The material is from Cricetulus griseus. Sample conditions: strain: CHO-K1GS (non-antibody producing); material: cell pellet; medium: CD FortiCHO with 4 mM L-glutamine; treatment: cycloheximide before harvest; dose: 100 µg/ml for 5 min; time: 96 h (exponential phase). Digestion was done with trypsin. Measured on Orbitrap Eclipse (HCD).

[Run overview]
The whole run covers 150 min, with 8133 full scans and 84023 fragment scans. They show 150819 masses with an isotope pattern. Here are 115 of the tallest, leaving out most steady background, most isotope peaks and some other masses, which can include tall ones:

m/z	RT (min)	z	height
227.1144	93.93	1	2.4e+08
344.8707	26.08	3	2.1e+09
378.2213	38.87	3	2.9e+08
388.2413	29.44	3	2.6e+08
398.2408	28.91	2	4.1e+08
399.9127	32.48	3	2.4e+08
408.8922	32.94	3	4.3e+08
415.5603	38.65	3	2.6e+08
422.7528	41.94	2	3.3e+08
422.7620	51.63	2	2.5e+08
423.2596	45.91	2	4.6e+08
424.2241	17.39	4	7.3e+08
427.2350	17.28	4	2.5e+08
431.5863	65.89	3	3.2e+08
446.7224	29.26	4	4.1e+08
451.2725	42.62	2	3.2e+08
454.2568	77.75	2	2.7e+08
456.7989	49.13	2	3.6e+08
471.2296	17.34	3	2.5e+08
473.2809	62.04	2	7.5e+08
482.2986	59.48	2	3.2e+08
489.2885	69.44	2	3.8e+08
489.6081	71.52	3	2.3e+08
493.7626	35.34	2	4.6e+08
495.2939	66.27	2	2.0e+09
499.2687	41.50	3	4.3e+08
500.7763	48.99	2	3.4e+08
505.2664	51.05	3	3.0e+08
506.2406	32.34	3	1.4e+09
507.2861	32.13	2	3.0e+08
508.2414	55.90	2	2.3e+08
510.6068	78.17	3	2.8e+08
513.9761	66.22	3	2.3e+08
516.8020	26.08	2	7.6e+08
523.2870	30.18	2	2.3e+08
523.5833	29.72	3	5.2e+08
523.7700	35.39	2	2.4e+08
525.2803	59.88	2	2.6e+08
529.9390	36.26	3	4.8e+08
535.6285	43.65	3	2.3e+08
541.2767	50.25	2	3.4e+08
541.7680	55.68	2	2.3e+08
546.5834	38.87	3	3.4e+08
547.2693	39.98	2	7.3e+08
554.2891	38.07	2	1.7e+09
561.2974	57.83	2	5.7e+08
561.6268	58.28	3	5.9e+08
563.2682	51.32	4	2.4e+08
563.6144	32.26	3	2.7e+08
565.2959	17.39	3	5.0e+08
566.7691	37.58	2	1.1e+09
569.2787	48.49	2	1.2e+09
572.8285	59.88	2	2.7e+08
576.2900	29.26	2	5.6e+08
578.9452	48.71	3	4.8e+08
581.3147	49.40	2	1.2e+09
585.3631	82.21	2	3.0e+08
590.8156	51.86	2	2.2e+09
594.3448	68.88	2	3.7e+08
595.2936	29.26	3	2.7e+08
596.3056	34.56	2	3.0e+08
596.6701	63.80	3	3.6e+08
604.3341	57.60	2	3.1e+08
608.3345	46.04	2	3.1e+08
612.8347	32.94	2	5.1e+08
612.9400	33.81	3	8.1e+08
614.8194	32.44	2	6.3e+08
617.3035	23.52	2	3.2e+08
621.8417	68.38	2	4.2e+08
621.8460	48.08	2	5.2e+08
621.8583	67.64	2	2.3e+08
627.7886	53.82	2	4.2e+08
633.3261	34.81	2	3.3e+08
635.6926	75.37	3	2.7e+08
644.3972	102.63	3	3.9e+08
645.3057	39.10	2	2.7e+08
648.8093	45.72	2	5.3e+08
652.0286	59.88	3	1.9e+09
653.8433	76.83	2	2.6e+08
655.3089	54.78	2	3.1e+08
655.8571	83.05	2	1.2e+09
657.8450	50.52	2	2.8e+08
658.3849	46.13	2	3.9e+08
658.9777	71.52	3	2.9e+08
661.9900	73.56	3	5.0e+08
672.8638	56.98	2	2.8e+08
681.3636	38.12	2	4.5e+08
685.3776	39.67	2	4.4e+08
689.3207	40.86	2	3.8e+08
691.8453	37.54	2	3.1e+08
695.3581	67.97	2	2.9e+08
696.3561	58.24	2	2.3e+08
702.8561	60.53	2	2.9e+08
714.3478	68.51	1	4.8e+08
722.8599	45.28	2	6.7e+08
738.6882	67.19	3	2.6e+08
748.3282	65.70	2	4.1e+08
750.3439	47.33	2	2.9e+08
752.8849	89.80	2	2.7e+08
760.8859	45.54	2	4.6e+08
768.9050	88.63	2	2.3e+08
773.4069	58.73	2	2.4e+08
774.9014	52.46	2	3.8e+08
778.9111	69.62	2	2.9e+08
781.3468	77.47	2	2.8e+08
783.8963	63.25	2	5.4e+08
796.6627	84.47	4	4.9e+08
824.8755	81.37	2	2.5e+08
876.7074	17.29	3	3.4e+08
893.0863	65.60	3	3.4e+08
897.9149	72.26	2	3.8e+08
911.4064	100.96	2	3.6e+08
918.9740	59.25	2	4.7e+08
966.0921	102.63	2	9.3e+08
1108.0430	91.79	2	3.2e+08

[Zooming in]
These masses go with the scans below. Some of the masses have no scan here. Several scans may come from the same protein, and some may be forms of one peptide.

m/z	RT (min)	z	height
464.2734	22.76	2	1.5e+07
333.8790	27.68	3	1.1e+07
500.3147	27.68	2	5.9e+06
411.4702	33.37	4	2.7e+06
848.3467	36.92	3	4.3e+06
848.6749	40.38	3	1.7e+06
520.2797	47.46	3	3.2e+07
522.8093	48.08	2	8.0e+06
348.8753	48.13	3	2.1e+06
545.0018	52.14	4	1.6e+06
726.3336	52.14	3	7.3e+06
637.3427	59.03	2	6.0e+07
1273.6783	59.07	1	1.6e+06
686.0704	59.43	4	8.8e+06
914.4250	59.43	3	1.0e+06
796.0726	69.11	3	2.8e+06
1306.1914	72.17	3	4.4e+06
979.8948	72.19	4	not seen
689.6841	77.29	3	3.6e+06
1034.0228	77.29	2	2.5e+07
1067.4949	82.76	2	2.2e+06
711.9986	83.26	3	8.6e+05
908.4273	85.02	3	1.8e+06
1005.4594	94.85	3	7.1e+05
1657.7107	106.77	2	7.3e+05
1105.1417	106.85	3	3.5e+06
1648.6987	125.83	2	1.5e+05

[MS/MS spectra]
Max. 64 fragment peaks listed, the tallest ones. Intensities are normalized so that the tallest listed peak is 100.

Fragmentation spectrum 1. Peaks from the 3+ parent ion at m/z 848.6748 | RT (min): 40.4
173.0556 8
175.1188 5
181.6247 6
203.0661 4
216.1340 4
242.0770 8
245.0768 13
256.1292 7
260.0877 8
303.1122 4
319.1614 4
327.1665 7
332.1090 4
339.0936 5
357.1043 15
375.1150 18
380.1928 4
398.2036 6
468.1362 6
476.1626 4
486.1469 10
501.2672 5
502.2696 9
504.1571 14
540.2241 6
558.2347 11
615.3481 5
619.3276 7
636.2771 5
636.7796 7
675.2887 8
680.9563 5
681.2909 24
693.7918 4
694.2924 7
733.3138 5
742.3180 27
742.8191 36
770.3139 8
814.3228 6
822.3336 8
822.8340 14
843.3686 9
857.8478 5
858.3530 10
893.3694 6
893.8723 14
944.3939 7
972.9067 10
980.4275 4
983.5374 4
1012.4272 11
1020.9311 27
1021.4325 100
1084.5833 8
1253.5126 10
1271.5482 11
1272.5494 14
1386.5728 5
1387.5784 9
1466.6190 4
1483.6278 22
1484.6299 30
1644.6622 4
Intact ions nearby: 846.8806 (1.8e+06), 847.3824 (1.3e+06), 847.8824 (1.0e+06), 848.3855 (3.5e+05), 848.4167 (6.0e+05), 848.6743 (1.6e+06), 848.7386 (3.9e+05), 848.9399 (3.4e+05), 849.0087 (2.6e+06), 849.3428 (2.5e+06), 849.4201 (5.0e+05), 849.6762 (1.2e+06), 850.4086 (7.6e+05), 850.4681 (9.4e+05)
Ions assigned:
843.3686: y7
980.4275: y8
1271.5482: y11
636.2771: y11++
1386.5728: y12
693.7918: y12++
1483.6278: y13
742.3180: y13++
822.3336: y14++
857.8478: y15++
893.3694: y16++
1020.9311: y19++
173.0556: b2
260.0877: b3
375.1150: b4
504.1571: b5
733.3138: y13-H2O++
1012.4272: y19-NH3++
242.0770: b3-H2O
357.1043: b4-H2O
486.1469: b5-H2O
476.1626: a5
256.1292: int(PGT)
303.1122: int(AAC[+57.0215])
327.1665: int(PGTA)
332.1090: int(SDE)
398.2036: int(PGTAA)
558.2347: int(PGTAAC[+57.0215])
636.7796: y11++ 13C
742.8191: y13++ 13C
822.8340: y14++ 13C
1272.5494: y11 13C
1387.5784: y12 13C
1484.6299: y13 13C
Assignment: DGSDEPGTAAC[+57.0215]PN[+0.9840]GSFHC[+57.0215]TNTGYK - 98%

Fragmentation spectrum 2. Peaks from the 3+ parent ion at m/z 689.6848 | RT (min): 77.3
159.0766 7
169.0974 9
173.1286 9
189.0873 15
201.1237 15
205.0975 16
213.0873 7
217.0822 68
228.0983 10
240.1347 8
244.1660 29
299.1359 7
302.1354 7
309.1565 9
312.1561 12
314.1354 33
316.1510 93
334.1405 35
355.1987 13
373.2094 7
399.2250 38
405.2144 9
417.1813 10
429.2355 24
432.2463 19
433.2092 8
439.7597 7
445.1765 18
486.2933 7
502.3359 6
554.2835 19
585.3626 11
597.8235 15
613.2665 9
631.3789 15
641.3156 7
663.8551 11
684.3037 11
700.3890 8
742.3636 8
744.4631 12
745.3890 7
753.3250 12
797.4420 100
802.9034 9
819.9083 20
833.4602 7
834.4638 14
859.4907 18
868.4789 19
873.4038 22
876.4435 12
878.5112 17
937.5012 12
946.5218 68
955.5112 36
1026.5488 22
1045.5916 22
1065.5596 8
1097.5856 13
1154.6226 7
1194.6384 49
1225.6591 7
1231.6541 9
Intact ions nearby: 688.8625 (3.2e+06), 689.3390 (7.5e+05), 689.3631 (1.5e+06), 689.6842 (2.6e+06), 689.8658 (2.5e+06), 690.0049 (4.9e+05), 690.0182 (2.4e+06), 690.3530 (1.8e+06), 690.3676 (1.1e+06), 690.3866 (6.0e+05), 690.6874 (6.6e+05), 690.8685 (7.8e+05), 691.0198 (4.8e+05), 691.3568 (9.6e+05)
Ions assigned:
244.1660: y2
373.2094: y3
486.2933: y4
585.3626: y5
700.3890: y6
797.4420: y7
399.2250: y7++
868.4789: y8
955.5112: y9
1026.5488: y10
1097.5856: y11
1194.6384: y12
597.8235: y12++
819.9083: y16++
876.4435: y17++
217.0822: b2
316.1510: b3
429.2355: b4
742.3636: b7
873.4038: b8
355.1987: y3-H2O
937.5012: y9-H2O
189.0873: a2
159.0766: int(AS)
169.0974: int(PA)
213.0873: int(PD)
240.1347: int(PAA)
312.1561: int(PDV)
314.1354: int(PTD)
445.1765: int(PTDM)
554.2835: int(PDVIE)
613.2665: int(PTDMPA)
Assignment: SEVLPTDMPAASAPDVIEPK - 99%

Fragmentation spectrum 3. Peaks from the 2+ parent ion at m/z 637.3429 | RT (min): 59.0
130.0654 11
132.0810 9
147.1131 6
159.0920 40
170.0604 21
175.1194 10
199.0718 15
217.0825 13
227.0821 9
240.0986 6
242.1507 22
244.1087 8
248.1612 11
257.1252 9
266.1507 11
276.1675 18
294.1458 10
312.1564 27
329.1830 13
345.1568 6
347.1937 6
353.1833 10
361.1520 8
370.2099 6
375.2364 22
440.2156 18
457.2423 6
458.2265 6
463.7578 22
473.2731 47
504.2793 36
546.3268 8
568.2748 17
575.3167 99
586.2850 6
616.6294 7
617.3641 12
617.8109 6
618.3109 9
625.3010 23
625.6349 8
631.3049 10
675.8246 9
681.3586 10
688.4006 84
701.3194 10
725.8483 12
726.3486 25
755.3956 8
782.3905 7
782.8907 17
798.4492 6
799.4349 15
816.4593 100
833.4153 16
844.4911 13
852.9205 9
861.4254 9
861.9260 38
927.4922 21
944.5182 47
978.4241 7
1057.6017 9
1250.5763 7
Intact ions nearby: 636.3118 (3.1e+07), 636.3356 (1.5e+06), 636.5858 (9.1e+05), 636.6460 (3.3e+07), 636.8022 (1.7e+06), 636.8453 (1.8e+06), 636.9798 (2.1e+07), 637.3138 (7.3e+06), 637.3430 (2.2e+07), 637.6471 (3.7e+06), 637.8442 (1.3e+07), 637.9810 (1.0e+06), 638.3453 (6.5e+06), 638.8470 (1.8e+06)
Ions assigned:
175.1194: y1
276.1675: y2
375.2364: y3
504.2793: y4
575.3167: y5
688.4006: y6
816.4593: y7
944.5182: y8
1057.6017: y9
217.0825: b2
458.2265: b4
586.2850: b5
798.4492: y7-H2O
799.4349: y7-NH3
927.4922: y8-NH3
463.7578: y8-H2O++
199.0718: b2-H2O
312.1564: b3-H2O
440.2156: b4-H2O
568.2748: b5-H2O
681.3586: b6-H2O
242.1507: int(LQ)
257.1252: int(QQ)
329.1830: int(SLQ)
370.2099: int(LQQ)
457.2423: int(SLQQ)
Assignment: ESLQQLAEVTR - 99%

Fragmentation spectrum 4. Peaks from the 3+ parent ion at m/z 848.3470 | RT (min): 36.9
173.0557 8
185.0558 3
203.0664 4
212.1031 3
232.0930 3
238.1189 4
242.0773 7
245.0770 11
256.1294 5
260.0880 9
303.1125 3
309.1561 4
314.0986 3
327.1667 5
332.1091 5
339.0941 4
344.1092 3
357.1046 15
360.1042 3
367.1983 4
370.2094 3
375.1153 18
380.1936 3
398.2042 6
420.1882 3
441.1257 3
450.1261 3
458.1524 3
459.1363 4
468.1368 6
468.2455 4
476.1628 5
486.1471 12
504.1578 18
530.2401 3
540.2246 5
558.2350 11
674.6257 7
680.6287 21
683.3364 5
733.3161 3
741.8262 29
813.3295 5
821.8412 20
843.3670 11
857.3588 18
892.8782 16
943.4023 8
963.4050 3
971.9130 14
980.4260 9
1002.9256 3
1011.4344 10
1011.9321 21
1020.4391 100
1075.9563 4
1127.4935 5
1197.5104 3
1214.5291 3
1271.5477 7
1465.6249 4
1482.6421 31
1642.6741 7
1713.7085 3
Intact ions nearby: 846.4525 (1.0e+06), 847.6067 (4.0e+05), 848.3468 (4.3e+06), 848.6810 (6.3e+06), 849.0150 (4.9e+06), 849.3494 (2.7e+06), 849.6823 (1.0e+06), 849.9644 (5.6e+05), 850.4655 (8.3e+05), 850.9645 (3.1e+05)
Relative to scan 1, this peptide measures about 0.98 Da lighter. Recurring here: scan 1's b2, b3, b4, b5, y7, y8 and y11. Shifted by that mass, divided by the ion's charge: that scan's y13 to 1482.6421, y13++ to 741.8262, y14++ to 821.8412, y15++ to 857.3588, y16++ to 892.8782.
Ions assigned:
367.1983: y3
468.2455: y4
683.3364: y6
843.3670: y7
980.4260: y8
1127.4935: y9
1214.5291: y10
1271.5477: y11
1482.6421: y13
741.8262: y13++
1642.6741: y14
821.8412: y14++
1713.7085: y15
857.3588: y15++
892.8782: y16++
943.4023: y17++
971.9130: y18++
1020.4391: y19++
173.0557: b2
260.0880: b3
375.1153: b4
504.1578: b5
963.4050: y8-NH3
1197.5104: y10-NH3
1465.6249: y13-NH3
733.3161: y13-NH3++
813.3295: y14-NH3++
1011.4344: y19-H2O++
1011.9321: y19-NH3++
1075.9563: y20-H2O++
242.0773: b3-H2O
357.1046: b4-H2O
486.1471: b5-H2O
232.0930: a3
476.1628: a5
185.0558: int(SD-H2O)
203.0664: int(SD)
212.1031: int(PN)
238.1189: int(PGT-H2O)
245.0770: int(DE)
256.1294: int(PGT)
303.1125: int(AAC[+57.0215])
314.0986: int(SDE-H2O)
327.1667: int(PGTA)
332.1091: int(SDE)
398.2042: int(PGTAA)
558.2350: int(PGTAAC[+57.0215])
Assignment: DGSDEPGTAAC[+57.0215]PNGSFHC[+57.0215]TNTGYK - 99%

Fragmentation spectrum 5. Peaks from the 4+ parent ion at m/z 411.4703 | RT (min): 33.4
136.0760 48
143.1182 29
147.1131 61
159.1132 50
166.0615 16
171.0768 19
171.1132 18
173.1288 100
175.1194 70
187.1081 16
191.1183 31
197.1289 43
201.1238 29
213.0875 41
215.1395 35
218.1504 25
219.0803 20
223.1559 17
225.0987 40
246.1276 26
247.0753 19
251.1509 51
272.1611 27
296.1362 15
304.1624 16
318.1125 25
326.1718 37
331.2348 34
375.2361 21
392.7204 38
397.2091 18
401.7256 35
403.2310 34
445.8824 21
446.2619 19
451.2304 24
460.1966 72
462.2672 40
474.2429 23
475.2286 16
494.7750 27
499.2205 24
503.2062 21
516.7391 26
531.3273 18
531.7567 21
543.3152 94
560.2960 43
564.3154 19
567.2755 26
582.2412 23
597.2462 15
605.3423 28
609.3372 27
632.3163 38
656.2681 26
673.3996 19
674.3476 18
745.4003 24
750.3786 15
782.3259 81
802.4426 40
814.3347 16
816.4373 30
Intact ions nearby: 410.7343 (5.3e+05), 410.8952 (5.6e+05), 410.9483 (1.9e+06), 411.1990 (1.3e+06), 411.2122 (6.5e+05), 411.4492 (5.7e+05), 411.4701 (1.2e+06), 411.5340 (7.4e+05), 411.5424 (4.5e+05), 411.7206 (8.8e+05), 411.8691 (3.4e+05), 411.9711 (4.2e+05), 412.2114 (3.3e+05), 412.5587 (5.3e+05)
Ions assigned: -
Assignment: no peptide assigned

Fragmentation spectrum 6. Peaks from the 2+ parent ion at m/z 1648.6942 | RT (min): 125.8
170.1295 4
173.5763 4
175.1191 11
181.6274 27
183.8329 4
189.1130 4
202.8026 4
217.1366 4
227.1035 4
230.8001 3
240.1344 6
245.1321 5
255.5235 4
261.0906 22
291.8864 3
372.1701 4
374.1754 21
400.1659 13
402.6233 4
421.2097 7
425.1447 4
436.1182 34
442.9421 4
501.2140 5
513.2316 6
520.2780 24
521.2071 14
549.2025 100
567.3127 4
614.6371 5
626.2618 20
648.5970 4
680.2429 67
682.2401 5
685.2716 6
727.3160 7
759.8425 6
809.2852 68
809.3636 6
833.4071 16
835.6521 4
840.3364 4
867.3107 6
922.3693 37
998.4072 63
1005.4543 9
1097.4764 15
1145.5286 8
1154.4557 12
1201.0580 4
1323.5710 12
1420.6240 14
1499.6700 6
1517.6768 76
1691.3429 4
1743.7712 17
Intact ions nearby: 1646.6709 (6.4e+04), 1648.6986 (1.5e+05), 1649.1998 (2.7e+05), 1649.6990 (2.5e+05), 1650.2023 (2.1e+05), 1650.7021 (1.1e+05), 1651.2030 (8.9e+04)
Ions assigned:
513.2316: y4
998.4072: y9
1097.4764: y10
1323.5710: y12
1420.6240: y13
1517.6768: y14
1743.7712: y16
436.1182: b3
549.2025: b4
680.2429: b5
809.2852: b6
922.3693: b7
1154.4557: b9
1499.6700: y14-H2O
521.2071: a4
217.1366: int(LM-CO)
227.1035: int(PE)
240.1344: int(PAA)
245.1321: int(LM)
261.0906: int(ME)
374.1754: int(LME)
400.1659: int(PAAC[+57.0215])
421.2097: int(PEPP)
425.1447: int(DGDH)
520.2780: int(PPPEV)
626.2618: int(PAAC[+57.0215]PE)
Assignment: C[+39.9949]EYLMELMTPAAC[+57.0215]PEPPPEVPTDGDHDEL - 70%

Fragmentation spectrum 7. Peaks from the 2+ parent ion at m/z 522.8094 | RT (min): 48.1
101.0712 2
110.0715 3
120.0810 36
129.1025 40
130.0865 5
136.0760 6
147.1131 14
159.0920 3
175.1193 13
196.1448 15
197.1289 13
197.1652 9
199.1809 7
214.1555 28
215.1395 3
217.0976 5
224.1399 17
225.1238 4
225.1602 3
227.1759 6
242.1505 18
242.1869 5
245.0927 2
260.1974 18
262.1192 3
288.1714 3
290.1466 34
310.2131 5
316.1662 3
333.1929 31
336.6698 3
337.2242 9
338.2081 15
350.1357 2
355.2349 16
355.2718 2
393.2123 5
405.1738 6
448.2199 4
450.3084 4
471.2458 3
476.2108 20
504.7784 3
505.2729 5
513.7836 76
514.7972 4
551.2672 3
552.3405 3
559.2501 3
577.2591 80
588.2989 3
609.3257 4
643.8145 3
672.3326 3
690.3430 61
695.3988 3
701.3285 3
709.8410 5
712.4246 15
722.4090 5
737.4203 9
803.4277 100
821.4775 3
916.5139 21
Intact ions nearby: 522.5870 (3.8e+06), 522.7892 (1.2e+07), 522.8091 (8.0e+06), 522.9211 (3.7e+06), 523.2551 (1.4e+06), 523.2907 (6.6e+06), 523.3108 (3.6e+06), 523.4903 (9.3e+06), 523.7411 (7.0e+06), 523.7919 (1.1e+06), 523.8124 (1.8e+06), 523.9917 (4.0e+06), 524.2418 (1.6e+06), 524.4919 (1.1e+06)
Ions assigned:
147.1131: y1
333.1929: y2
448.2199: y3
577.2591: y4
690.3430: y5
803.4277: y6
916.5139: y7
242.1869: b2
355.2718: b3
712.4246: b6
129.1025: y1-H2O
130.0865: y1-NH3
316.1662: y2-NH3
559.2501: y4-H2O
672.3326: y5-H2O
336.6698: y5-H2O++
393.2123: y6-H2O++
225.1602: b2-NH3
695.3988: b6-NH3
199.1809: int(IL-CO)
227.1759: int(IL)
471.2458: int(LIED)
159.0920: immonium W
Assignment: KILIEDWK - 99%

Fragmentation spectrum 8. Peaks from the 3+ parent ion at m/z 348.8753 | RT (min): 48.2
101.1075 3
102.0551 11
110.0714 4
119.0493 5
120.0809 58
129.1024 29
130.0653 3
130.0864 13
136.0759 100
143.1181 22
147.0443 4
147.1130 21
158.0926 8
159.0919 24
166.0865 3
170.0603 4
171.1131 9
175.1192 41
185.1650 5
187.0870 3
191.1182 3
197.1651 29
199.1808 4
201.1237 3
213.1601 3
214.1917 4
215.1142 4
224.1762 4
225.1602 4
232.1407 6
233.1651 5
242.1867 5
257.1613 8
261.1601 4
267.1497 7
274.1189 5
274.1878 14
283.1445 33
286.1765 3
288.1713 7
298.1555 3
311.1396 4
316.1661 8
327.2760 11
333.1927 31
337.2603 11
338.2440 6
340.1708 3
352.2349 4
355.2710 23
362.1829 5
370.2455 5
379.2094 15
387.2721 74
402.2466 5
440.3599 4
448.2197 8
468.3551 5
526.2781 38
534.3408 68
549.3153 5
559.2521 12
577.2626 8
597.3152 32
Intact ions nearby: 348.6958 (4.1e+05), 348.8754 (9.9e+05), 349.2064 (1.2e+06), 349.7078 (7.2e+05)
Same neutral mass as scan 7, at another charge and at about the same time. The peaks in common include scan 7's b2, b3, y1, y2, y3 and y4.
Ions assigned:
147.1130: y1
333.1927: y2
448.2197: y3
577.2626: y4
242.1867: b2
355.2710: b3
468.3551: b4
129.1024: y1-H2O
130.0864: y1-NH3
316.1661: y2-NH3
559.2521: y4-H2O
224.1762: b2-H2O
225.1602: b2-NH3
337.2603: b3-H2O
338.2440: b3-NH3
101.1075: a1
214.1917: a2
327.2760: a3
440.3599: a4
102.0551: immonium E
159.0919: immonium W
Assignment: KILIEDWK - 99%

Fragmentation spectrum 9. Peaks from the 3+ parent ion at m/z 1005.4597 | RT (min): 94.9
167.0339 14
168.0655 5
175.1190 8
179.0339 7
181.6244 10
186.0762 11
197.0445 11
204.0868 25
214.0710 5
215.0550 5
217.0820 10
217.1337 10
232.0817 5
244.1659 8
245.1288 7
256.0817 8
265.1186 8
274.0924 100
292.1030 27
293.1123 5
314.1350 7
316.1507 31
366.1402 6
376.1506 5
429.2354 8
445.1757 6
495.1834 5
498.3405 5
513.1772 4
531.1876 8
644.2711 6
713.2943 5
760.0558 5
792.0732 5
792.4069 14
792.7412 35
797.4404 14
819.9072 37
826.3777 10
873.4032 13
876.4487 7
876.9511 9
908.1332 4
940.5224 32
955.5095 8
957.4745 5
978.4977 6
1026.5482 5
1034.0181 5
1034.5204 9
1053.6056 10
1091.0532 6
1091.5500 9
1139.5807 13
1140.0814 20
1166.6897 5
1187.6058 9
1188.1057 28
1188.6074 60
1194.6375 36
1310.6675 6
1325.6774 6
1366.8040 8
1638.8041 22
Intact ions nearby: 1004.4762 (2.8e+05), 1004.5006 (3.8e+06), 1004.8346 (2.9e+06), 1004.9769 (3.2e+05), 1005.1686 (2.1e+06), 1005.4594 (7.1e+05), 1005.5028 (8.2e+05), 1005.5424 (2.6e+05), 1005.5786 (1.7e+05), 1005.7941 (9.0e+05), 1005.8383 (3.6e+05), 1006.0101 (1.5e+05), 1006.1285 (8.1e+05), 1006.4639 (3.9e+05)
Ions assigned:
244.1659: y2
797.4404: y7
955.5095: y9
1026.5482: y10
1194.6375: y12
1325.6774: y13
1638.8041: y16
819.9072: y16++
876.4487: y17++
217.0820: b2
316.1507: b3
429.2354: b4
873.4032: b8
168.0655: ox HexNAc-2H2O
186.0762: ox HexNAc-H2O
204.0868: ox HexNAc
274.0924: ox NeuAc-H2O
292.1030: ox NeuAc
366.1402: ox HexHexNAc
1034.0181: Y0++
314.1350: int(PTD)
445.1757: int(PTDM)
876.9511: y17++ 13C
1034.5204: Y0++ 13C
Assignment: SEVLPTDMPAASAPDVIEPK with O-linked sugar of composition HexNAc1Hex1NeuAc2 (+947.323 Da); the site is not settled - 90%

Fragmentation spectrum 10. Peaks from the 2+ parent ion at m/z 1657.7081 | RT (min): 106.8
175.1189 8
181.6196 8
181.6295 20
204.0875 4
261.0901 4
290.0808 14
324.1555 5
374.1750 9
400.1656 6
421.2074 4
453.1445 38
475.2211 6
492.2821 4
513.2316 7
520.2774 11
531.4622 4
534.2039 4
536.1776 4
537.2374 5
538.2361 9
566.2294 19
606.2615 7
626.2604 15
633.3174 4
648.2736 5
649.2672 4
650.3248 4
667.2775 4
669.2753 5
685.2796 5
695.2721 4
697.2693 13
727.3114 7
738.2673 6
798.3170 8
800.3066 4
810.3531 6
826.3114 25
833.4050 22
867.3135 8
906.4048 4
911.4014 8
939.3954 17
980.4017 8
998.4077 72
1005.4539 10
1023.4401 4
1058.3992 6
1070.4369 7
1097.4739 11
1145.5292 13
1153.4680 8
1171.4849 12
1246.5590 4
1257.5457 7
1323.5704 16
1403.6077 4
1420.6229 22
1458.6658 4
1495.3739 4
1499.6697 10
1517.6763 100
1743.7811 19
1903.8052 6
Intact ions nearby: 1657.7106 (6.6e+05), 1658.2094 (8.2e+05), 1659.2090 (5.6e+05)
Ions assigned:
513.2316: y4
685.2796: y6
800.3066: y7
998.4077: y9
1097.4739: y10
1323.5704: y12
1420.6229: y13
1517.6763: y14
1743.7811: y16
1903.8052: y17
1023.4401: y19++
290.0808: b2
453.1445: b3
566.2294: b4
697.2693: b5
826.3114: b6
939.3954: b7
1070.4369: b8
1171.4849: b9
980.4017: y9-H2O
1499.6697: y14-H2O
1153.4680: b9-H2O
538.2361: a4
669.2753: a5
798.3170: a6
911.4014: a7
261.0901: int(ME)
324.1555: int(PEP)
374.1750: int(LME)
400.1656: int(PAAC[+57.0215])
421.2074: int(PEPP)
475.2211: int(ELMT)
520.2774: int(PPPEV)
537.2374: int(EYLM)
626.2604: int(PAAC[+57.0215]PE)
Assignment: C[+57.0215]EYLMELMTPAAC[+57.0215]PEPPPEVPTDGDHDEL selected as M+1 - 99%

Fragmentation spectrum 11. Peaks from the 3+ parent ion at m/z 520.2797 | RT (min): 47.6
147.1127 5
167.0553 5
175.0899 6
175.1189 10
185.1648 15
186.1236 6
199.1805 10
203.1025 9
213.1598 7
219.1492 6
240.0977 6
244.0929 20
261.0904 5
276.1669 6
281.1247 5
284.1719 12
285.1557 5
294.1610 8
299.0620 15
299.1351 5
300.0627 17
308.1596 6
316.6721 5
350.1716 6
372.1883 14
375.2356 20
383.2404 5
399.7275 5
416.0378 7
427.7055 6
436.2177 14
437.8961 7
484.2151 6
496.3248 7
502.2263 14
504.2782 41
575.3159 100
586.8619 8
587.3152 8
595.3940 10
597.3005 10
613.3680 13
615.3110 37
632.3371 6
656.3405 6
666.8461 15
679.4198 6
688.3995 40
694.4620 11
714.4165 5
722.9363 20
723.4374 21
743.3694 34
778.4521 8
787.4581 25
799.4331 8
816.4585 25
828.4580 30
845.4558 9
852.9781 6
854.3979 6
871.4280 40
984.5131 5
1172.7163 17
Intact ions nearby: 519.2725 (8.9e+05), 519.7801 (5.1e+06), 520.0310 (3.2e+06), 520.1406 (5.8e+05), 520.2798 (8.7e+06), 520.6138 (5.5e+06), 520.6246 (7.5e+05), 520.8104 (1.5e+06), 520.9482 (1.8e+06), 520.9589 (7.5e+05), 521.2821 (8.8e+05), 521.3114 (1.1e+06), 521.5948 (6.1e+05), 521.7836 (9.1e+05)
Against scan 3, the neutral mass is about 285.15 Da heavier. Recurring here: scan 3's y1, y2, y3, y4, y5, y6 and y7. Moved by the same mass: scan 3's b2 to 502.2263 (b4 here), b4 to 743.3694 (b6 here), b5 to 871.4280 (b7 here).
Ions assigned:
175.1189: y1
276.1669: y2
375.2356: y3
504.2782: y4
575.3159: y5
688.3995: y6
816.4585: y7
502.2263: b4
615.3110: b5
308.1596: b5++
743.3694: b6
372.1883: b6++
871.4280: b7
436.2177: b7++
984.5131: b8
799.4331: y7-NH3
399.7275: y7-H2O++
484.2151: b4-H2O
597.3005: b5-H2O
854.3979: b7-NH3
427.7055: b7-NH3++
587.3152: a5
Assignment: ERESLQQLAEVTR - 99%
Likely co-fragmented peptide: GAGDAMESGKPGPVQVVLVHK (4+, m/z 519.78): y1 147.1127, y2 284.1719, y3 383.2404, y4 496.3248, y5 595.3940, y6 694.4620, y11 1172.7163

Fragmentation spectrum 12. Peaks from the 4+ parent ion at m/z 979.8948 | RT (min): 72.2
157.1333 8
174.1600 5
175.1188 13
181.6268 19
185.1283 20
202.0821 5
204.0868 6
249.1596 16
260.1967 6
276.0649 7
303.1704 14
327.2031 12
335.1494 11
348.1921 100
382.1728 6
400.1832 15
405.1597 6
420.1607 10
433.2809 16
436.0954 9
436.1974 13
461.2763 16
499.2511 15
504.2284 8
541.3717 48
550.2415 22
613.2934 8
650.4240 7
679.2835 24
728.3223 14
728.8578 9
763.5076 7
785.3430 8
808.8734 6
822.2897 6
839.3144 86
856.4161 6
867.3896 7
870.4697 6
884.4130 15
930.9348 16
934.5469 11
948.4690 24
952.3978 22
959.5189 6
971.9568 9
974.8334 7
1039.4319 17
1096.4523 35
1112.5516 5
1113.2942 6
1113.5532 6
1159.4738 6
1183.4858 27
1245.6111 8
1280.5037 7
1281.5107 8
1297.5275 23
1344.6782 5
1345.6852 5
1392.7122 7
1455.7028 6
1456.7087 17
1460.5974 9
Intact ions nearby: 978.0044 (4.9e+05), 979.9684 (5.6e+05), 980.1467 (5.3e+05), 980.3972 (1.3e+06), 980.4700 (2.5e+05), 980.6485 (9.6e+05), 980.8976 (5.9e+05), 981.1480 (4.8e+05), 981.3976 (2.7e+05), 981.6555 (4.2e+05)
Ions assigned:
175.1188: y1
335.1494: y2
436.1974: y3
550.2415: y4
679.2835: y5
839.3144: y6
420.1607: y6++
952.3978: y7
1039.4319: y8
1096.4523: y9
1183.4858: y10
1297.5275: y11
1460.5974: y12
185.1283: b2
348.1921: b3
461.2763: b4
959.5189: b9
1245.6111: b12
1344.6782: b13
822.2897: y6-NH3
1280.5037: y11-NH3
157.1333: a2
433.2809: a4
202.0821: int(NS)
276.0649: int(C[+57.0215]D)
400.1832: int(PSSQ)
436.0954: int(C[+57.0215]DC[+57.0215])
499.2511: int(PSSQV)
613.2934: int(PSSQVN)
1281.5107: y11-NH3 13C
1345.6852: b13 13C
Assignment: ALYIPSSQVNDGVC[+57.0215]DC[+57.0215]C[+57.0215]DGTDEYNSGSIC[+57.0215]ENTC[+57.0215]R - 99%

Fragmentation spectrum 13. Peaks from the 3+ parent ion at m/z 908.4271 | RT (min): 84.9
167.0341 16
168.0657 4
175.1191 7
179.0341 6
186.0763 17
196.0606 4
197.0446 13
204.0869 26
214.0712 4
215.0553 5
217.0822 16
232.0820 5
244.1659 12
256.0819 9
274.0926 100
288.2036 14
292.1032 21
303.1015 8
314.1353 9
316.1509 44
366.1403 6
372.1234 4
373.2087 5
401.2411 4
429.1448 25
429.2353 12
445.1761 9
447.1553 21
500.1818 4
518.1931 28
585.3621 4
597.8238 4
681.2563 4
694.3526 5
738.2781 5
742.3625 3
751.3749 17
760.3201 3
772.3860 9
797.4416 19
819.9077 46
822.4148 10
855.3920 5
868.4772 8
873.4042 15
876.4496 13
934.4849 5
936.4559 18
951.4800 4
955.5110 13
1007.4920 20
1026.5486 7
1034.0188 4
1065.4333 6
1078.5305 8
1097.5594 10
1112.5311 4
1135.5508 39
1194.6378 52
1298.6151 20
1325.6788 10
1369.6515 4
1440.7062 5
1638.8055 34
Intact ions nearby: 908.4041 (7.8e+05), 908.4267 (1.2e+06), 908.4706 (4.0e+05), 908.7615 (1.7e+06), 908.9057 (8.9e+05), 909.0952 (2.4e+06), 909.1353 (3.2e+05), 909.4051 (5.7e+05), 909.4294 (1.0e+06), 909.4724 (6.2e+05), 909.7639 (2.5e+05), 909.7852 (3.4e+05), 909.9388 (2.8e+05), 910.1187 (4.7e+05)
Ions assigned:
244.1659: y2
373.2087: y3
585.3621: y5
797.4416: y7
868.4772: y8
955.5110: y9
1026.5486: y10
1194.6378: y12
597.8238: y12++
1325.6788: y13
1440.7062: y14
1638.8055: y16
819.9077: y16++
876.4496: y17++
217.0822: b2
316.1509: b3
429.2353: b4
742.3625: b7
873.4042: b8
1112.5311: b11
855.3920: b8-H2O
401.2411: a4
168.0657: ox HexNAc-2H2O
186.0763: ox HexNAc-H2O
204.0869: ox HexNAc
274.0926: ox NeuAc-H2O
292.1032: ox NeuAc
366.1403: ox HexHexNAc
1034.0188: Y0++
1135.5508: Y1++
314.1353: int(PTD)
445.1761: int(PTDM)
Assignment: SEVLPTDMPAASAPDVIEPK with O-linked sugar of composition HexNAc1Hex1NeuAc1 (+656.228 Da) (unlocalised) - 90%

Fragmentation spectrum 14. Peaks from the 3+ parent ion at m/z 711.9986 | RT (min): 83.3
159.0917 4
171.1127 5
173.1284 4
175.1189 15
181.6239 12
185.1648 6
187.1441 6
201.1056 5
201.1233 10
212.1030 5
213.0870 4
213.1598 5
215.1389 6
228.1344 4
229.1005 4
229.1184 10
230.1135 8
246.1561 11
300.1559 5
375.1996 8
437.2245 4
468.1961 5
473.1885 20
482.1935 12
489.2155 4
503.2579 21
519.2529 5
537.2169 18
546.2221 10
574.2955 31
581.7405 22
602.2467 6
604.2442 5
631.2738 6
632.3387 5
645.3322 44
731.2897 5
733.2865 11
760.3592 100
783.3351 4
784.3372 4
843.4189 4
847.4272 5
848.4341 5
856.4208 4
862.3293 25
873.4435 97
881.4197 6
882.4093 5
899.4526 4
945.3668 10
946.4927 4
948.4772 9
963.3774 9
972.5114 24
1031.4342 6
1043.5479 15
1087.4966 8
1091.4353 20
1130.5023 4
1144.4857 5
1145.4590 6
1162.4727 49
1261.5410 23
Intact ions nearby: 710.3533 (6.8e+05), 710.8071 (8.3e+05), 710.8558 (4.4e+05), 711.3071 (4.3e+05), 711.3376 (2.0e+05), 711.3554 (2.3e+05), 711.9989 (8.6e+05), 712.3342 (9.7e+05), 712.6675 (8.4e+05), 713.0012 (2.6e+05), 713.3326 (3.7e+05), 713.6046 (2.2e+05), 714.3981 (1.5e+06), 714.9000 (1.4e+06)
Ions assigned:
175.1189: y1
246.1561: y2
375.1996: y3
503.2579: y4
574.2955: y5
645.3322: y6
760.3592: y7
873.4435: y8
437.2245: y8++
972.5114: y9
1043.5479: y10
229.1005: b2
489.2155: b4
604.2442: b5
733.2865: b6
862.3293: b7
963.3774: b8
1091.4353: b9
1162.4727: b10
1261.5410: b11
856.4208: y8-NH3
945.3668: b8-H2O
201.1056: a2
171.1127: int(AV)
185.1648: int(VI-CO)
201.1233: int(ID-CO)
212.1030: int(TQ-H2O)
213.1598: int(VI)
229.1184: int(ID)
230.1135: int(TQ)
300.1559: int(IDA)
602.2467: int(PPYDE)
731.2897: int(PPYDEE)
Assignment: MPPYDEETQAVIDAAQEAR - 90%; alternatively PMPYDEETQAVIDAAQEAR - 5%
The peaks leave doubt about the order of one residue pair.

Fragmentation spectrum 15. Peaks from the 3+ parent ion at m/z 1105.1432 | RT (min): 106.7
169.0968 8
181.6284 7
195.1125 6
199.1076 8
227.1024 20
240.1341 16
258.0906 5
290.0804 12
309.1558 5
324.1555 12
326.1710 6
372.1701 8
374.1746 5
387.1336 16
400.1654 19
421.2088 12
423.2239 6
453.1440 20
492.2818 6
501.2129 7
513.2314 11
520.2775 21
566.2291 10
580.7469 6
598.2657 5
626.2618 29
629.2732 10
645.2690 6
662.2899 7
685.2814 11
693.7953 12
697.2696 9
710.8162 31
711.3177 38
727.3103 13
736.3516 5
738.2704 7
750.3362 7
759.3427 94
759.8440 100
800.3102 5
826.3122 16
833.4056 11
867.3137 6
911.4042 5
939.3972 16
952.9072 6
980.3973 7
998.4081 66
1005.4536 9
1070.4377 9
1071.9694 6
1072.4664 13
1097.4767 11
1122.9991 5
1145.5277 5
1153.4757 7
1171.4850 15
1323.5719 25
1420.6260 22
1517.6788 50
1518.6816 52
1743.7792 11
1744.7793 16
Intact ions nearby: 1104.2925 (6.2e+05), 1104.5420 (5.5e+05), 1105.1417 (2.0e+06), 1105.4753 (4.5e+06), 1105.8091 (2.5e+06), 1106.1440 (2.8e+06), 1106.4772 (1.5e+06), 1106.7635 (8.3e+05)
Ions assigned:
513.2314: y4
685.2814: y6
800.3102: y7
998.4081: y9
1097.4767: y10
1323.5719: y12
662.2899: y12++
1420.6260: y13
710.8162: y13++
1517.6788: y14
759.3427: y14++
1743.7792: y16
1071.9694: y20++
290.0804: b2
453.1440: b3
566.2291: b4
697.2696: b5
826.3122: b6
939.3972: b7
1070.4377: b8
1171.4850: b9
980.3973: y9-H2O
750.3362: y14-H2O++
1153.4757: b9-H2O
911.4042: a7
169.0968: int(PA)
195.1125: int(PP)
199.1076: int(TP)
227.1024: int(PE)
240.1341: int(PAA)
258.0906: int(C[+57.0215]P)
324.1555: int(PEP)
326.1710: int(PEV)
374.1746: int(LME)
387.1336: int(C[+57.0215]PE)
400.1654: int(PAAC[+57.0215])
421.2088: int(PEPP)
423.2239: int(PPEV)
520.2775: int(PPPEV)
626.2618: int(PAAC[+57.0215]PE)
711.3177: y13++ 13C
759.8440: y14++ 13C
1072.4664: y20++ 13C
1518.6816: y14 13C
1744.7793: y16 13C
Assignment: C[+57.0215]EYLMELMTPAAC[+57.0215]PEPPPEVPTDGDHDEL - 99%

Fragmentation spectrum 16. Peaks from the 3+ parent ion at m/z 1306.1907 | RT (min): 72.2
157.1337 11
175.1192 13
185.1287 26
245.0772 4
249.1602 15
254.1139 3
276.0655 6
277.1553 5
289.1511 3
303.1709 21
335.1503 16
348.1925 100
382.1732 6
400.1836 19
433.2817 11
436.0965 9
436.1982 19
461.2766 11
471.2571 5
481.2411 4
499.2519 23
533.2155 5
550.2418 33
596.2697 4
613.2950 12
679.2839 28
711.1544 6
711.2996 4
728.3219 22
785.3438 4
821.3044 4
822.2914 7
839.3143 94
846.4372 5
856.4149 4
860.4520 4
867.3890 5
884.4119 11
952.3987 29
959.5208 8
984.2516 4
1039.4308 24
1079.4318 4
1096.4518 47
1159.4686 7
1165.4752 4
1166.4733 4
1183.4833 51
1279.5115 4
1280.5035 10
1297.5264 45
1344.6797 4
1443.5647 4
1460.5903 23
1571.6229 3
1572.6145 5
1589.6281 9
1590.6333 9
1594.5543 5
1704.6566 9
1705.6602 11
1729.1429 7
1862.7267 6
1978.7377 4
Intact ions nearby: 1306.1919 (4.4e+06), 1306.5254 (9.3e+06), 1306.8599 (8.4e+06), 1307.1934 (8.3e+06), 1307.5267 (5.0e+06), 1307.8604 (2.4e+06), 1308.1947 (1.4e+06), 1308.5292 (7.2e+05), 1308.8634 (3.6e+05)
The same neutral mass as scan 12, at another charge and at about the same time. Shared peaks include scan 12's y5, y6, y7, y8, y9, y10, y11 and y12.
Ions assigned:
175.1192: y1
335.1503: y2
436.1982: y3
550.2418: y4
679.2839: y5
839.3143: y6
952.3987: y7
1039.4308: y8
1096.4518: y9
1183.4833: y10
1297.5264: y11
1460.5903: y12
1589.6281: y13
1704.6566: y14
1862.7267: y16
185.1287: b2
348.1925: b3
461.2766: b4
860.4520: b8
959.5208: b9
1344.6797: b13
533.2155: y4-NH3
821.3044: y6-H2O
822.2914: y6-NH3
1079.4318: y9-NH3
1165.4752: y10-H2O
1279.5115: y11-H2O
1280.5035: y11-NH3
1443.5647: y12-NH3
1571.6229: y13-H2O
1572.6145: y13-NH3
157.1337: a2
433.2817: a4
245.0772: int(DE)
249.1602: int(LY-CO)
276.0655: int(C[+57.0215]D)
277.1553: int(LY)
400.1836: int(PSSQ)
436.0965: int(C[+57.0215]DC[+57.0215])
499.2519: int(PSSQV)
613.2950: int(PSSQVN)
1166.4733: y10-H2O 13C
1590.6333: y13 13C
1705.6602: y14 13C
Assignment: ALYIPSSQVNDGVC[+57.0215]DC[+57.0215]C[+57.0215]DGTDEYNSGSIC[+57.0215]ENTC[+57.0215]R - 99%

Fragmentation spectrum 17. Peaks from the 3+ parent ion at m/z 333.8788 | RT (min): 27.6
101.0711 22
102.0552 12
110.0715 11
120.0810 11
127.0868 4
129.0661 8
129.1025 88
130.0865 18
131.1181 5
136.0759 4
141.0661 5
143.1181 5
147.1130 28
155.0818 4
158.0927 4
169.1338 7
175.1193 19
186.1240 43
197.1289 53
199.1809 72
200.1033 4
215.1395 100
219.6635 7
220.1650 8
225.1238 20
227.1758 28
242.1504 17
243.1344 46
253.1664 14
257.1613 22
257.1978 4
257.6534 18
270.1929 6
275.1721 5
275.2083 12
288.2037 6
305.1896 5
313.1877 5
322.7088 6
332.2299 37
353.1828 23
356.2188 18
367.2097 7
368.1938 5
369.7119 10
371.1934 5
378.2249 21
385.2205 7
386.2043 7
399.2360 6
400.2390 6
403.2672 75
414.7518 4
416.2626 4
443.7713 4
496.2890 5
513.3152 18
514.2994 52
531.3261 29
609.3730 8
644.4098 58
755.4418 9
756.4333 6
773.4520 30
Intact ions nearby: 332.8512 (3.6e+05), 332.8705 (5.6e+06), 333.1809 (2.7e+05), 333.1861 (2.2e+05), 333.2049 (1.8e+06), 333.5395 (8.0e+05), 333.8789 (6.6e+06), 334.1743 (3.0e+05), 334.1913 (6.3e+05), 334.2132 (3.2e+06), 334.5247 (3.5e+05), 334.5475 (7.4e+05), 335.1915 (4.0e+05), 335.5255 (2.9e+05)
Ions assigned:
147.1130: y1
275.2083: y2
332.2299: y3
403.2672: y4
531.3261: y5
644.4098: y6
322.7088: y6++
773.4520: y7
443.7713: y8++
227.1758: b2
356.2188: b3
129.1025: y1-H2O
130.0865: y1-NH3
257.1978: y2-H2O
514.2994: y5-NH3
257.6534: y5-NH3++
755.4418: y7-H2O
756.4333: y7-NH3
378.2249: y7-H2O++
199.1809: a2
129.0661: int(AG)
186.1240: int(GK)
200.1033: int(QA)
215.1395: int(LE-CO)
225.1238: int(LE-H2O)
242.1504: int(LQ)
243.1344: int(LE)
257.1613: int(AGK)
313.1877: int(LQA)
353.1828: int(ELQ-H2O)
371.1934: int(ELQ)
385.2205: int(QAGK)
101.0711: immonium Q
102.0552: immonium E
Assignment: LLELQAGKK - 99%

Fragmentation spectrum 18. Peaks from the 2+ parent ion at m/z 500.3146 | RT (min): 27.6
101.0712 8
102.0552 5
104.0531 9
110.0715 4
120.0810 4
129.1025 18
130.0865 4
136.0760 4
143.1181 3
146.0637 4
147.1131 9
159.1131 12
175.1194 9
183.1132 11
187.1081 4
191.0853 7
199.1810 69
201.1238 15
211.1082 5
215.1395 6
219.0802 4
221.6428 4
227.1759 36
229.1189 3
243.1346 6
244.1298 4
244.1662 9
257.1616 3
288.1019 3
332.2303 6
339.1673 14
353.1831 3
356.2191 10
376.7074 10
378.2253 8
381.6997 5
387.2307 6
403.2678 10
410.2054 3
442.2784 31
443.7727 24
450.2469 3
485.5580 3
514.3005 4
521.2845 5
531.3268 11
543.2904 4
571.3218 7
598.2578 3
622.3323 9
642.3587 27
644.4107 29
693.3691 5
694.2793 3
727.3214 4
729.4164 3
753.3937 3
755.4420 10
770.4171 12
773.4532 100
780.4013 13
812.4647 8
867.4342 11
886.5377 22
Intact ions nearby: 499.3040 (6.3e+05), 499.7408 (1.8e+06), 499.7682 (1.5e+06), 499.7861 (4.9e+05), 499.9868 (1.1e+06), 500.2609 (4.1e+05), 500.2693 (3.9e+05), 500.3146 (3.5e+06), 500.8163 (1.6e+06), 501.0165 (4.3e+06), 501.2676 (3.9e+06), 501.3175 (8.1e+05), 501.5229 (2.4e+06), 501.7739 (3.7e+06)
Same neutral mass as scan 17, at another charge and at about the same time. Recurring here: that scan's b3, y1, y3, y4, y5, y6, y7 and y8++.
Ions assigned:
147.1131: y1
332.2303: y3
403.2678: y4
531.3268: y5
644.4107: y6
773.4532: y7
387.2307: y7++
886.5377: y8
443.7727: y8++
227.1759: b2
356.2191: b3
129.1025: y1-H2O
130.0865: y1-NH3
514.3005: y5-NH3
755.4420: y7-H2O
378.2253: y7-H2O++
199.1810: a2
215.1395: int(LE-CO)
243.1346: int(LE)
257.1616: int(AGK)
101.0712: immonium Q
102.0552: immonium E
Assignment: LLELQAGKK - 98%
Likely co-fragmented peptide: SVGIVGNQPK (2+, m/z 499.79): b2 187.1081, b3 244.1298, y2 244.1662, y5 543.2904, y6 642.3587, y8 812.4647

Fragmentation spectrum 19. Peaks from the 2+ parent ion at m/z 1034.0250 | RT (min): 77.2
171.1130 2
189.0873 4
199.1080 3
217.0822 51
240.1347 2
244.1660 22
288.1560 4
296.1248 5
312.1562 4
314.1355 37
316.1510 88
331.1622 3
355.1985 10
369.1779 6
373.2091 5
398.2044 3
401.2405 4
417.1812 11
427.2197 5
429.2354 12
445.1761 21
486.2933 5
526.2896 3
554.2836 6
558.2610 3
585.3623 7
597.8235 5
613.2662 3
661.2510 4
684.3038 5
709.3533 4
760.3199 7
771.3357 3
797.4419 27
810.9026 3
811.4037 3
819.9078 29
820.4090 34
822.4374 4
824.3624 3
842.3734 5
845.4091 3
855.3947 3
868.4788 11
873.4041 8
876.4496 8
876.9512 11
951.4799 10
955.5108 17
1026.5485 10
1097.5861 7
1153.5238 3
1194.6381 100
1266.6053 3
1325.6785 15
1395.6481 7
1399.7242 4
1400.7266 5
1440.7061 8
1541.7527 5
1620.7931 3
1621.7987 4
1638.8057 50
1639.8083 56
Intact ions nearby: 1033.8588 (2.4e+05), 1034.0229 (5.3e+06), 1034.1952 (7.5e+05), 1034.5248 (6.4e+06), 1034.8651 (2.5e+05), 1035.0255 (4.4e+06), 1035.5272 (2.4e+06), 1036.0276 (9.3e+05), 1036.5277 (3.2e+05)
Same neutral mass as scan 2, at another charge and at about the same time. Shared peaks include scan 2's y8, y9, y10, y11, y12, y12++, y16++ and y17++.
Ions assigned:
244.1660: y2
373.2091: y3
486.2933: y4
585.3623: y5
797.4419: y7
868.4788: y8
955.5108: y9
1026.5485: y10
1097.5861: y11
1194.6381: y12
597.8235: y12++
1325.6785: y13
1440.7061: y14
1541.7527: y15
1638.8057: y16
819.9078: y16++
876.4496: y17++
217.0822: b2
316.1510: b3
429.2354: b4
526.2896: b5
873.4041: b8
355.1985: y3-H2O
1620.7931: y16-H2O
810.9026: y16-H2O++
855.3947: b8-H2O
189.0873: a2
288.1560: a3
401.2405: a4
845.4091: a8
171.1130: int(PT-CO)
199.1080: int(PT)
240.1347: int(PAA)
296.1248: int(PTD-H2O)
312.1562: int(PDV)
314.1355: int(PTD)
398.2044: int(PAASA)
427.2197: int(LPTD)
445.1761: int(PTDM)
554.2836: int(PDVIE)
613.2662: int(PTDMPA)
811.4037: y16-H2O++ 13C
820.4090: y16++ 13C
876.9512: y17++ 13C
1621.7987: y16-H2O 13C
1639.8083: y16 13C
Assignment: SEVLPTDMPAASAPDVIEPK - 99%

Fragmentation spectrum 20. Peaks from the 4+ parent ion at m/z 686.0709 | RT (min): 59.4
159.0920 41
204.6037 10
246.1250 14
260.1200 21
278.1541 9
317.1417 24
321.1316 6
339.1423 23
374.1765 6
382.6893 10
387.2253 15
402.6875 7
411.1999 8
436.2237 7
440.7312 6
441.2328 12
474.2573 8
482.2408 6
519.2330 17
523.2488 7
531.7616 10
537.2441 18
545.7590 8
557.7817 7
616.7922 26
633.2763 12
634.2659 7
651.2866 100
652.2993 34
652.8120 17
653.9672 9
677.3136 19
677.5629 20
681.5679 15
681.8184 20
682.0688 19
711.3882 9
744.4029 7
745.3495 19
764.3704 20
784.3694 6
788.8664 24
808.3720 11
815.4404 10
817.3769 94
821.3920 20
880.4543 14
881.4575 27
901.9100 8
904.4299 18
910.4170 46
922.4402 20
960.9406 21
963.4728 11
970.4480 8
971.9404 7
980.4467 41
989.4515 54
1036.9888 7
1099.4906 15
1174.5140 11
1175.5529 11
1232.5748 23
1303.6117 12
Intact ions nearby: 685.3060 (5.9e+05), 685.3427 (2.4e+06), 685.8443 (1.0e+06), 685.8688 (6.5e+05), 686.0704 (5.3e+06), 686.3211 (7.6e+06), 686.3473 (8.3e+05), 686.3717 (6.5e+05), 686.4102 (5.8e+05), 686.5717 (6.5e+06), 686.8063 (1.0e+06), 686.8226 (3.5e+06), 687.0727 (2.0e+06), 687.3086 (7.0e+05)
Ions assigned:
278.1541: y2
436.2237: y4
711.3882: y6
963.4728: y8
482.2408: y8++
1175.5529: y10
1232.5748: y11
616.7922: y11++
1303.6117: y12
745.3495: y13++
788.8664: y14++
817.3769: y15++
910.4170: y16++
960.9406: y17++
989.4515: y18++
339.1423: b4
537.2441: b6
651.2866: b7
764.3704: b8
382.6893: b8++
821.3920: b9
411.1999: b9++
922.4402: b10
808.3720: y15-H2O++
901.9100: y16-NH3++
980.4467: y18-H2O++
1036.9888: y19-H2O++
321.1316: b4-H2O
519.2330: b6-H2O
260.1200: b6-H2O++
633.2763: b7-H2O
634.2659: b7-NH3
317.1417: b7-H2O++
374.1765: b8-NH3++
402.6875: b9-NH3++
904.4299: b10-H2O
545.7590: b11-H2O++
681.5679: precursor-H2O++++
681.8184: precursor-NH3++++
159.0920: immonium W
682.0688: precursor-NH3++++ 13C
Assignment: HGGSPTNLGTWGSWAGPDHDKFSAMK - 99%

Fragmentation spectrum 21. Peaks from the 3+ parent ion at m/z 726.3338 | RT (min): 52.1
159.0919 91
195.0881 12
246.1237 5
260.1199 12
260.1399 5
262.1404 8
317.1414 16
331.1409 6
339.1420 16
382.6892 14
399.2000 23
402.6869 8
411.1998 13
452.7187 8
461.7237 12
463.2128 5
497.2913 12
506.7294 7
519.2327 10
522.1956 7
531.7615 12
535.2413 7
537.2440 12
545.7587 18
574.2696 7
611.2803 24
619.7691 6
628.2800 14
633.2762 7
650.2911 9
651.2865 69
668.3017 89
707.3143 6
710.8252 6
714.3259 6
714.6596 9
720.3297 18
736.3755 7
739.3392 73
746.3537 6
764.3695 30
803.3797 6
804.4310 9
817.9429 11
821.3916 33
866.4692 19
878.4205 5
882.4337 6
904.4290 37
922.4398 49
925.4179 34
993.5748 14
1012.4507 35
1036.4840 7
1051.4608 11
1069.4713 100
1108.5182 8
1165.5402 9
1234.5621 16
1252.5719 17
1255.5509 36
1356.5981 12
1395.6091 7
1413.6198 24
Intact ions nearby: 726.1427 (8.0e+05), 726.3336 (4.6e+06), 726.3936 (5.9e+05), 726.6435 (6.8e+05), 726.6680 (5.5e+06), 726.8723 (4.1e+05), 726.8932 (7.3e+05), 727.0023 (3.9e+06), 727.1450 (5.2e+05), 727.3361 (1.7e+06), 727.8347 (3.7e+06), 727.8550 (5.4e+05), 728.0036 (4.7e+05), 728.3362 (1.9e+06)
Against scan 20, the neutral mass is about 564.27 Da lighter. Shared peaks include scan 20's b4, b6, b7, b8, b8++, b9, b9++ and b10. Shifted by that mass, divided by the ion's charge: that scan's y8 to 399.2000 (y3 here), y10 to 611.2803 (y5 here), y11 to 668.3017 (y6 here), y12 to 739.3392 (y7 here), y13++ to 463.2128 (y8++ here).
Ions assigned:
262.1404: y2
399.2000: y3
611.2803: y5
668.3017: y6
739.3392: y7
925.4179: y8
463.2128: y8++
1012.4507: y9
506.7294: y9++
1069.4713: y10
535.2413: y10++
1255.5509: y11
628.2800: y11++
1356.5981: y12
1413.6198: y13
707.3143: y13++
195.0881: b2
339.1420: b4
537.2440: b6
651.2865: b7
764.3695: b8
382.6892: b8++
821.3916: b9
411.1998: b9++
922.4398: b10
461.7237: b10++
1108.5182: b11
1165.5402: b12
1252.5719: b13
650.2911: y6-H2O
1051.4608: y10-H2O
619.7691: y11-NH3++
1395.6091: y13-H2O
519.2327: b6-H2O
260.1199: b6-H2O++
633.2762: b7-H2O
317.1414: b7-H2O++
746.3537: b8-H2O
803.3797: b9-H2O
402.6869: b9-NH3++
904.4290: b10-H2O
452.7187: b10-H2O++
545.7587: b11-H2O++
574.2696: b12-H2O++
1234.5621: b13-H2O
710.8252: b14-H2O++
736.3755: a8
720.3297: precursor-H2O+++
331.1409: int(WGS)
159.0919: immonium W
Assignment: HGGSPTNLGTWGSWAGPDHDK - 99%

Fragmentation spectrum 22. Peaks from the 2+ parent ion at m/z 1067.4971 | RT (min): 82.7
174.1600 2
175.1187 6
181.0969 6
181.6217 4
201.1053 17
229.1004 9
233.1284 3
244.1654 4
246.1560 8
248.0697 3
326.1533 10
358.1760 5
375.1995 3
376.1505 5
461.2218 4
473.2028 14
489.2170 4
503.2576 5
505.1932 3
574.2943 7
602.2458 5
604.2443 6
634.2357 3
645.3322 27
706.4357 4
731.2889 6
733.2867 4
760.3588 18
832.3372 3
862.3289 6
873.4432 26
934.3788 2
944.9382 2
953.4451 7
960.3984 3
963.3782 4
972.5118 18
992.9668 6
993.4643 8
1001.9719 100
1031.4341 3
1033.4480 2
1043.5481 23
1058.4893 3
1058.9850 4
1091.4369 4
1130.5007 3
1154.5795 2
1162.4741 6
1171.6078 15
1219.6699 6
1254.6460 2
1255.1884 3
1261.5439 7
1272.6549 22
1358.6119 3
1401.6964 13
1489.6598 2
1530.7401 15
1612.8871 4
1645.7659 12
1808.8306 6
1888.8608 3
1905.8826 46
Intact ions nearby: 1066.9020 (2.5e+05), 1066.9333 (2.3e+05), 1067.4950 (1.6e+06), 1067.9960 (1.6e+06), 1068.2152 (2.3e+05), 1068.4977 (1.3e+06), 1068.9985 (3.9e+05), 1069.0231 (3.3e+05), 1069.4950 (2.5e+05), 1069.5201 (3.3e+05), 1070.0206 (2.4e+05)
Same neutral mass as scan 14, at another charge. Shared peaks include scan 14's y3, y4, y5, y6, y7, y8, y9 and y10.
Ions assigned:
175.1187: y1
246.1560: y2
375.1995: y3
503.2576: y4
574.2943: y5
645.3322: y6
760.3588: y7
873.4432: y8
972.5118: y9
1043.5481: y10
1171.6078: y11
1272.6549: y12
1401.6964: y13
1530.7401: y14
1645.7659: y15
1808.8306: y16
1905.8826: y17
953.4451: y17++
1001.9719: y18++
229.1004: b2
326.1533: b3
489.2170: b4
604.2443: b5
733.2867: b6
862.3289: b7
963.3782: b8
1091.4369: b9
1162.4741: b10
1261.5439: b11
1489.6598: b13
358.1760: y3-NH3
1154.5795: y11-NH3
1254.6460: y12-H2O
944.9382: y17-NH3++
992.9668: y18-H2O++
993.4643: y18-NH3++
201.1053: a2
461.2218: a4
1058.4893: precursor-H2O++
1058.9850: precursor-NH3++
376.1505: int(PYD)
473.2028: int(PPYD)
505.1932: int(PYDE)
602.2458: int(PPYDE)
634.2357: int(PYDEE)
731.2889: int(PPYDEE)
Assignment: MPPYDEETQAVIDAAQEAR - 99%

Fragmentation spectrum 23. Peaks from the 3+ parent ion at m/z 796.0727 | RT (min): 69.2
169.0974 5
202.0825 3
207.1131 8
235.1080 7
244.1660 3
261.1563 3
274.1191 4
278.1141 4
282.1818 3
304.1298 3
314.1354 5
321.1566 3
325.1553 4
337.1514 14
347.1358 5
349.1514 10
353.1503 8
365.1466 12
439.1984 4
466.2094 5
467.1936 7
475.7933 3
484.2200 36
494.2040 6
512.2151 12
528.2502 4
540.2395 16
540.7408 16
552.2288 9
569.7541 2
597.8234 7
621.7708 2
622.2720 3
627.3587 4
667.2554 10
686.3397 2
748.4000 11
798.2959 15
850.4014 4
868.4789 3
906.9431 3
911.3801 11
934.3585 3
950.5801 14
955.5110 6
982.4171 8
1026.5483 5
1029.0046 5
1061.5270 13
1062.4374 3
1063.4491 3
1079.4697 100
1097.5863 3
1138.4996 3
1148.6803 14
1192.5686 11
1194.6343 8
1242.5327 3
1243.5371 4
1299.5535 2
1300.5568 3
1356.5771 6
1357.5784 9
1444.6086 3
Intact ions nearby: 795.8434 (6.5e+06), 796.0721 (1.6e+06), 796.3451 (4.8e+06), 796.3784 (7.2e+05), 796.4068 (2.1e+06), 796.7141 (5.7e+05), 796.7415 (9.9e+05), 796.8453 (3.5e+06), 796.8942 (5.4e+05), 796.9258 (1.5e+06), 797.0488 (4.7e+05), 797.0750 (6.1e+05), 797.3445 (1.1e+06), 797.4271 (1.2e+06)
Compared with scan 19, the neutral mass is about 319.16 Da heavier. Shared peaks include that scan's y2, y8, y9, y10, y11, y12 and y12++. Moved by the same mass: scan 19's b4 to 748.4000 (b6 here), b8 to 1192.5686 (b10 here).
Ions assigned:
244.1660: y2
868.4789: y8
955.5110: y9
1026.5483: y10
1097.5863: y11
1194.6343: y12
597.8234: y12++
748.4000: b6
1061.5270: b9
1192.5686: b10
Assignment: YRSEVLPTDMPAASAPDVIEPK - 90%
Likely co-fragmented peptide: FSGGYPALMDC[+57.0215]MNK (2+, m/z 795.84): b2 235.1080, y2 261.1563, b4 349.1514, b5 512.2151, y4 552.2288, y5 667.2554, y6 798.2959, y7 911.3801, y8 982.4171, y9 1079.4697, y10 1242.5327, y11 1299.5535, y12 1356.5771

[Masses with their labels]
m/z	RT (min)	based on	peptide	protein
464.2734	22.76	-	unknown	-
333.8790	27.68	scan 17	LLELQAGKK	Glucosidase 2 subunit beta (G3H697)
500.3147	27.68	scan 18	LLELQAGKK	Glucosidase 2 subunit beta (G3H697)
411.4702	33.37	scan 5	unknown	-
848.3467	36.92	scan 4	DGSDEPGTAAC[+57.0215]PNGSFHC[+57.0215]TNTGYK	Glucosidase 2 subunit beta (G3H697)
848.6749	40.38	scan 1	DGSDEPGTAAC[+57.0215]PN[+0.9840]GSFHC[+57.0215]TNTGYK	Glucosidase 2 subunit beta (G3H697)
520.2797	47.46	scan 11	ERESLQQLAEVTR	Glucosidase 2 subunit beta (G3H697)
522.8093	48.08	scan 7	KILIEDWK	Glucosidase 2 subunit beta (G3H697)
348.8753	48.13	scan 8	KILIEDWK	Glucosidase 2 subunit beta (G3H697)
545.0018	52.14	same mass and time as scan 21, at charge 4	HGGSPTNLGTWGSWAGPDHDK	Glucosidase 2 subunit beta (G3H697)
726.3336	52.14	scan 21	HGGSPTNLGTWGSWAGPDHDK	Glucosidase 2 subunit beta (G3H697)
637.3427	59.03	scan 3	ESLQQLAEVTR	Glucosidase 2 subunit beta (G3H697)
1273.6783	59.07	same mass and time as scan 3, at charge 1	ESLQQLAEVTR	Glucosidase 2 subunit beta (G3H697)
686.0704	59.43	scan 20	HGGSPTNLGTWGSWAGPDHDKFSAMK	Glucosidase 2 subunit beta (G3H697)
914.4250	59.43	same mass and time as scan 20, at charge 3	HGGSPTNLGTWGSWAGPDHDKFSAMK	Glucosidase 2 subunit beta (G3H697)
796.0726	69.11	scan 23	YRSEVLPTDMPAASAPDVIEPK	Glucosidase 2 subunit beta (G3H697)
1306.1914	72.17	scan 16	ALYIPSSQVNDGVC[+57.0215]DC[+57.0215]C[+57.0215]DGTDEYNSGSIC[+57.0215]ENTC[+57.0215]R	Glucosidase 2 subunit beta (G3H697)
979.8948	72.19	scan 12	ALYIPSSQVNDGVC[+57.0215]DC[+57.0215]C[+57.0215]DGTDEYNSGSIC[+57.0215]ENTC[+57.0215]R	Glucosidase 2 subunit beta (G3H697)
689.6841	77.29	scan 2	SEVLPTDMPAASAPDVIEPK	Glucosidase 2 subunit beta (G3H697)
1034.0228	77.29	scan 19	SEVLPTDMPAASAPDVIEPK	Glucosidase 2 subunit beta (G3H697)
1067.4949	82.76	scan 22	MPPYDEETQAVIDAAQEAR	Glucosidase 2 subunit beta (G3H697)
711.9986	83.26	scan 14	MPPYDEETQAVIDAAQEAR	Glucosidase 2 subunit beta (G3H697)
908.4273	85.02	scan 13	SEVLPTDMPAASAPDVIEPK + O-linked sugar of composition HexNAc1Hex1NeuAc1 (+656.228 Da) (site open)	Glucosidase 2 subunit beta (G3H697)
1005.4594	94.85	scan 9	SEVLPTDMPAASAPDVIEPK + O-linked sugar of composition HexNAc1Hex1NeuAc2 (+947.323 Da) (site open)	Glucosidase 2 subunit beta (G3H697)
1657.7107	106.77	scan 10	C[+57.0215]EYLMELMTPAAC[+57.0215]PEPPPEVPTDGDHDEL selected as M+1	Glucosidase 2 subunit beta (G3H697)
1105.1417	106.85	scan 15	C[+57.0215]EYLMELMTPAAC[+57.0215]PEPPPEVPTDGDHDEL	Glucosidase 2 subunit beta (G3H697)
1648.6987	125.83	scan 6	C[+39.9949]EYLMELMTPAAC[+57.0215]PEPPPEVPTDGDHDEL (uncertain)	Glucosidase 2 subunit beta (G3H697), if the peptide is right

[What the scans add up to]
- Scans 1, 2, 3, 4, 7, 8, 9, 10, 11, 12, 13, 14, 15, 16, 17, 18, 19, 20, 21, 22 and 23: 12 peptides of Glucosidase 2 subunit beta (I79_005851, G3H697). These scans cover residues 60-117, 123-135, 142-149, 159-167, 280-301, 384-402, 467-492 and 528-556 of its 556 residues. Scan 6 may belong here too.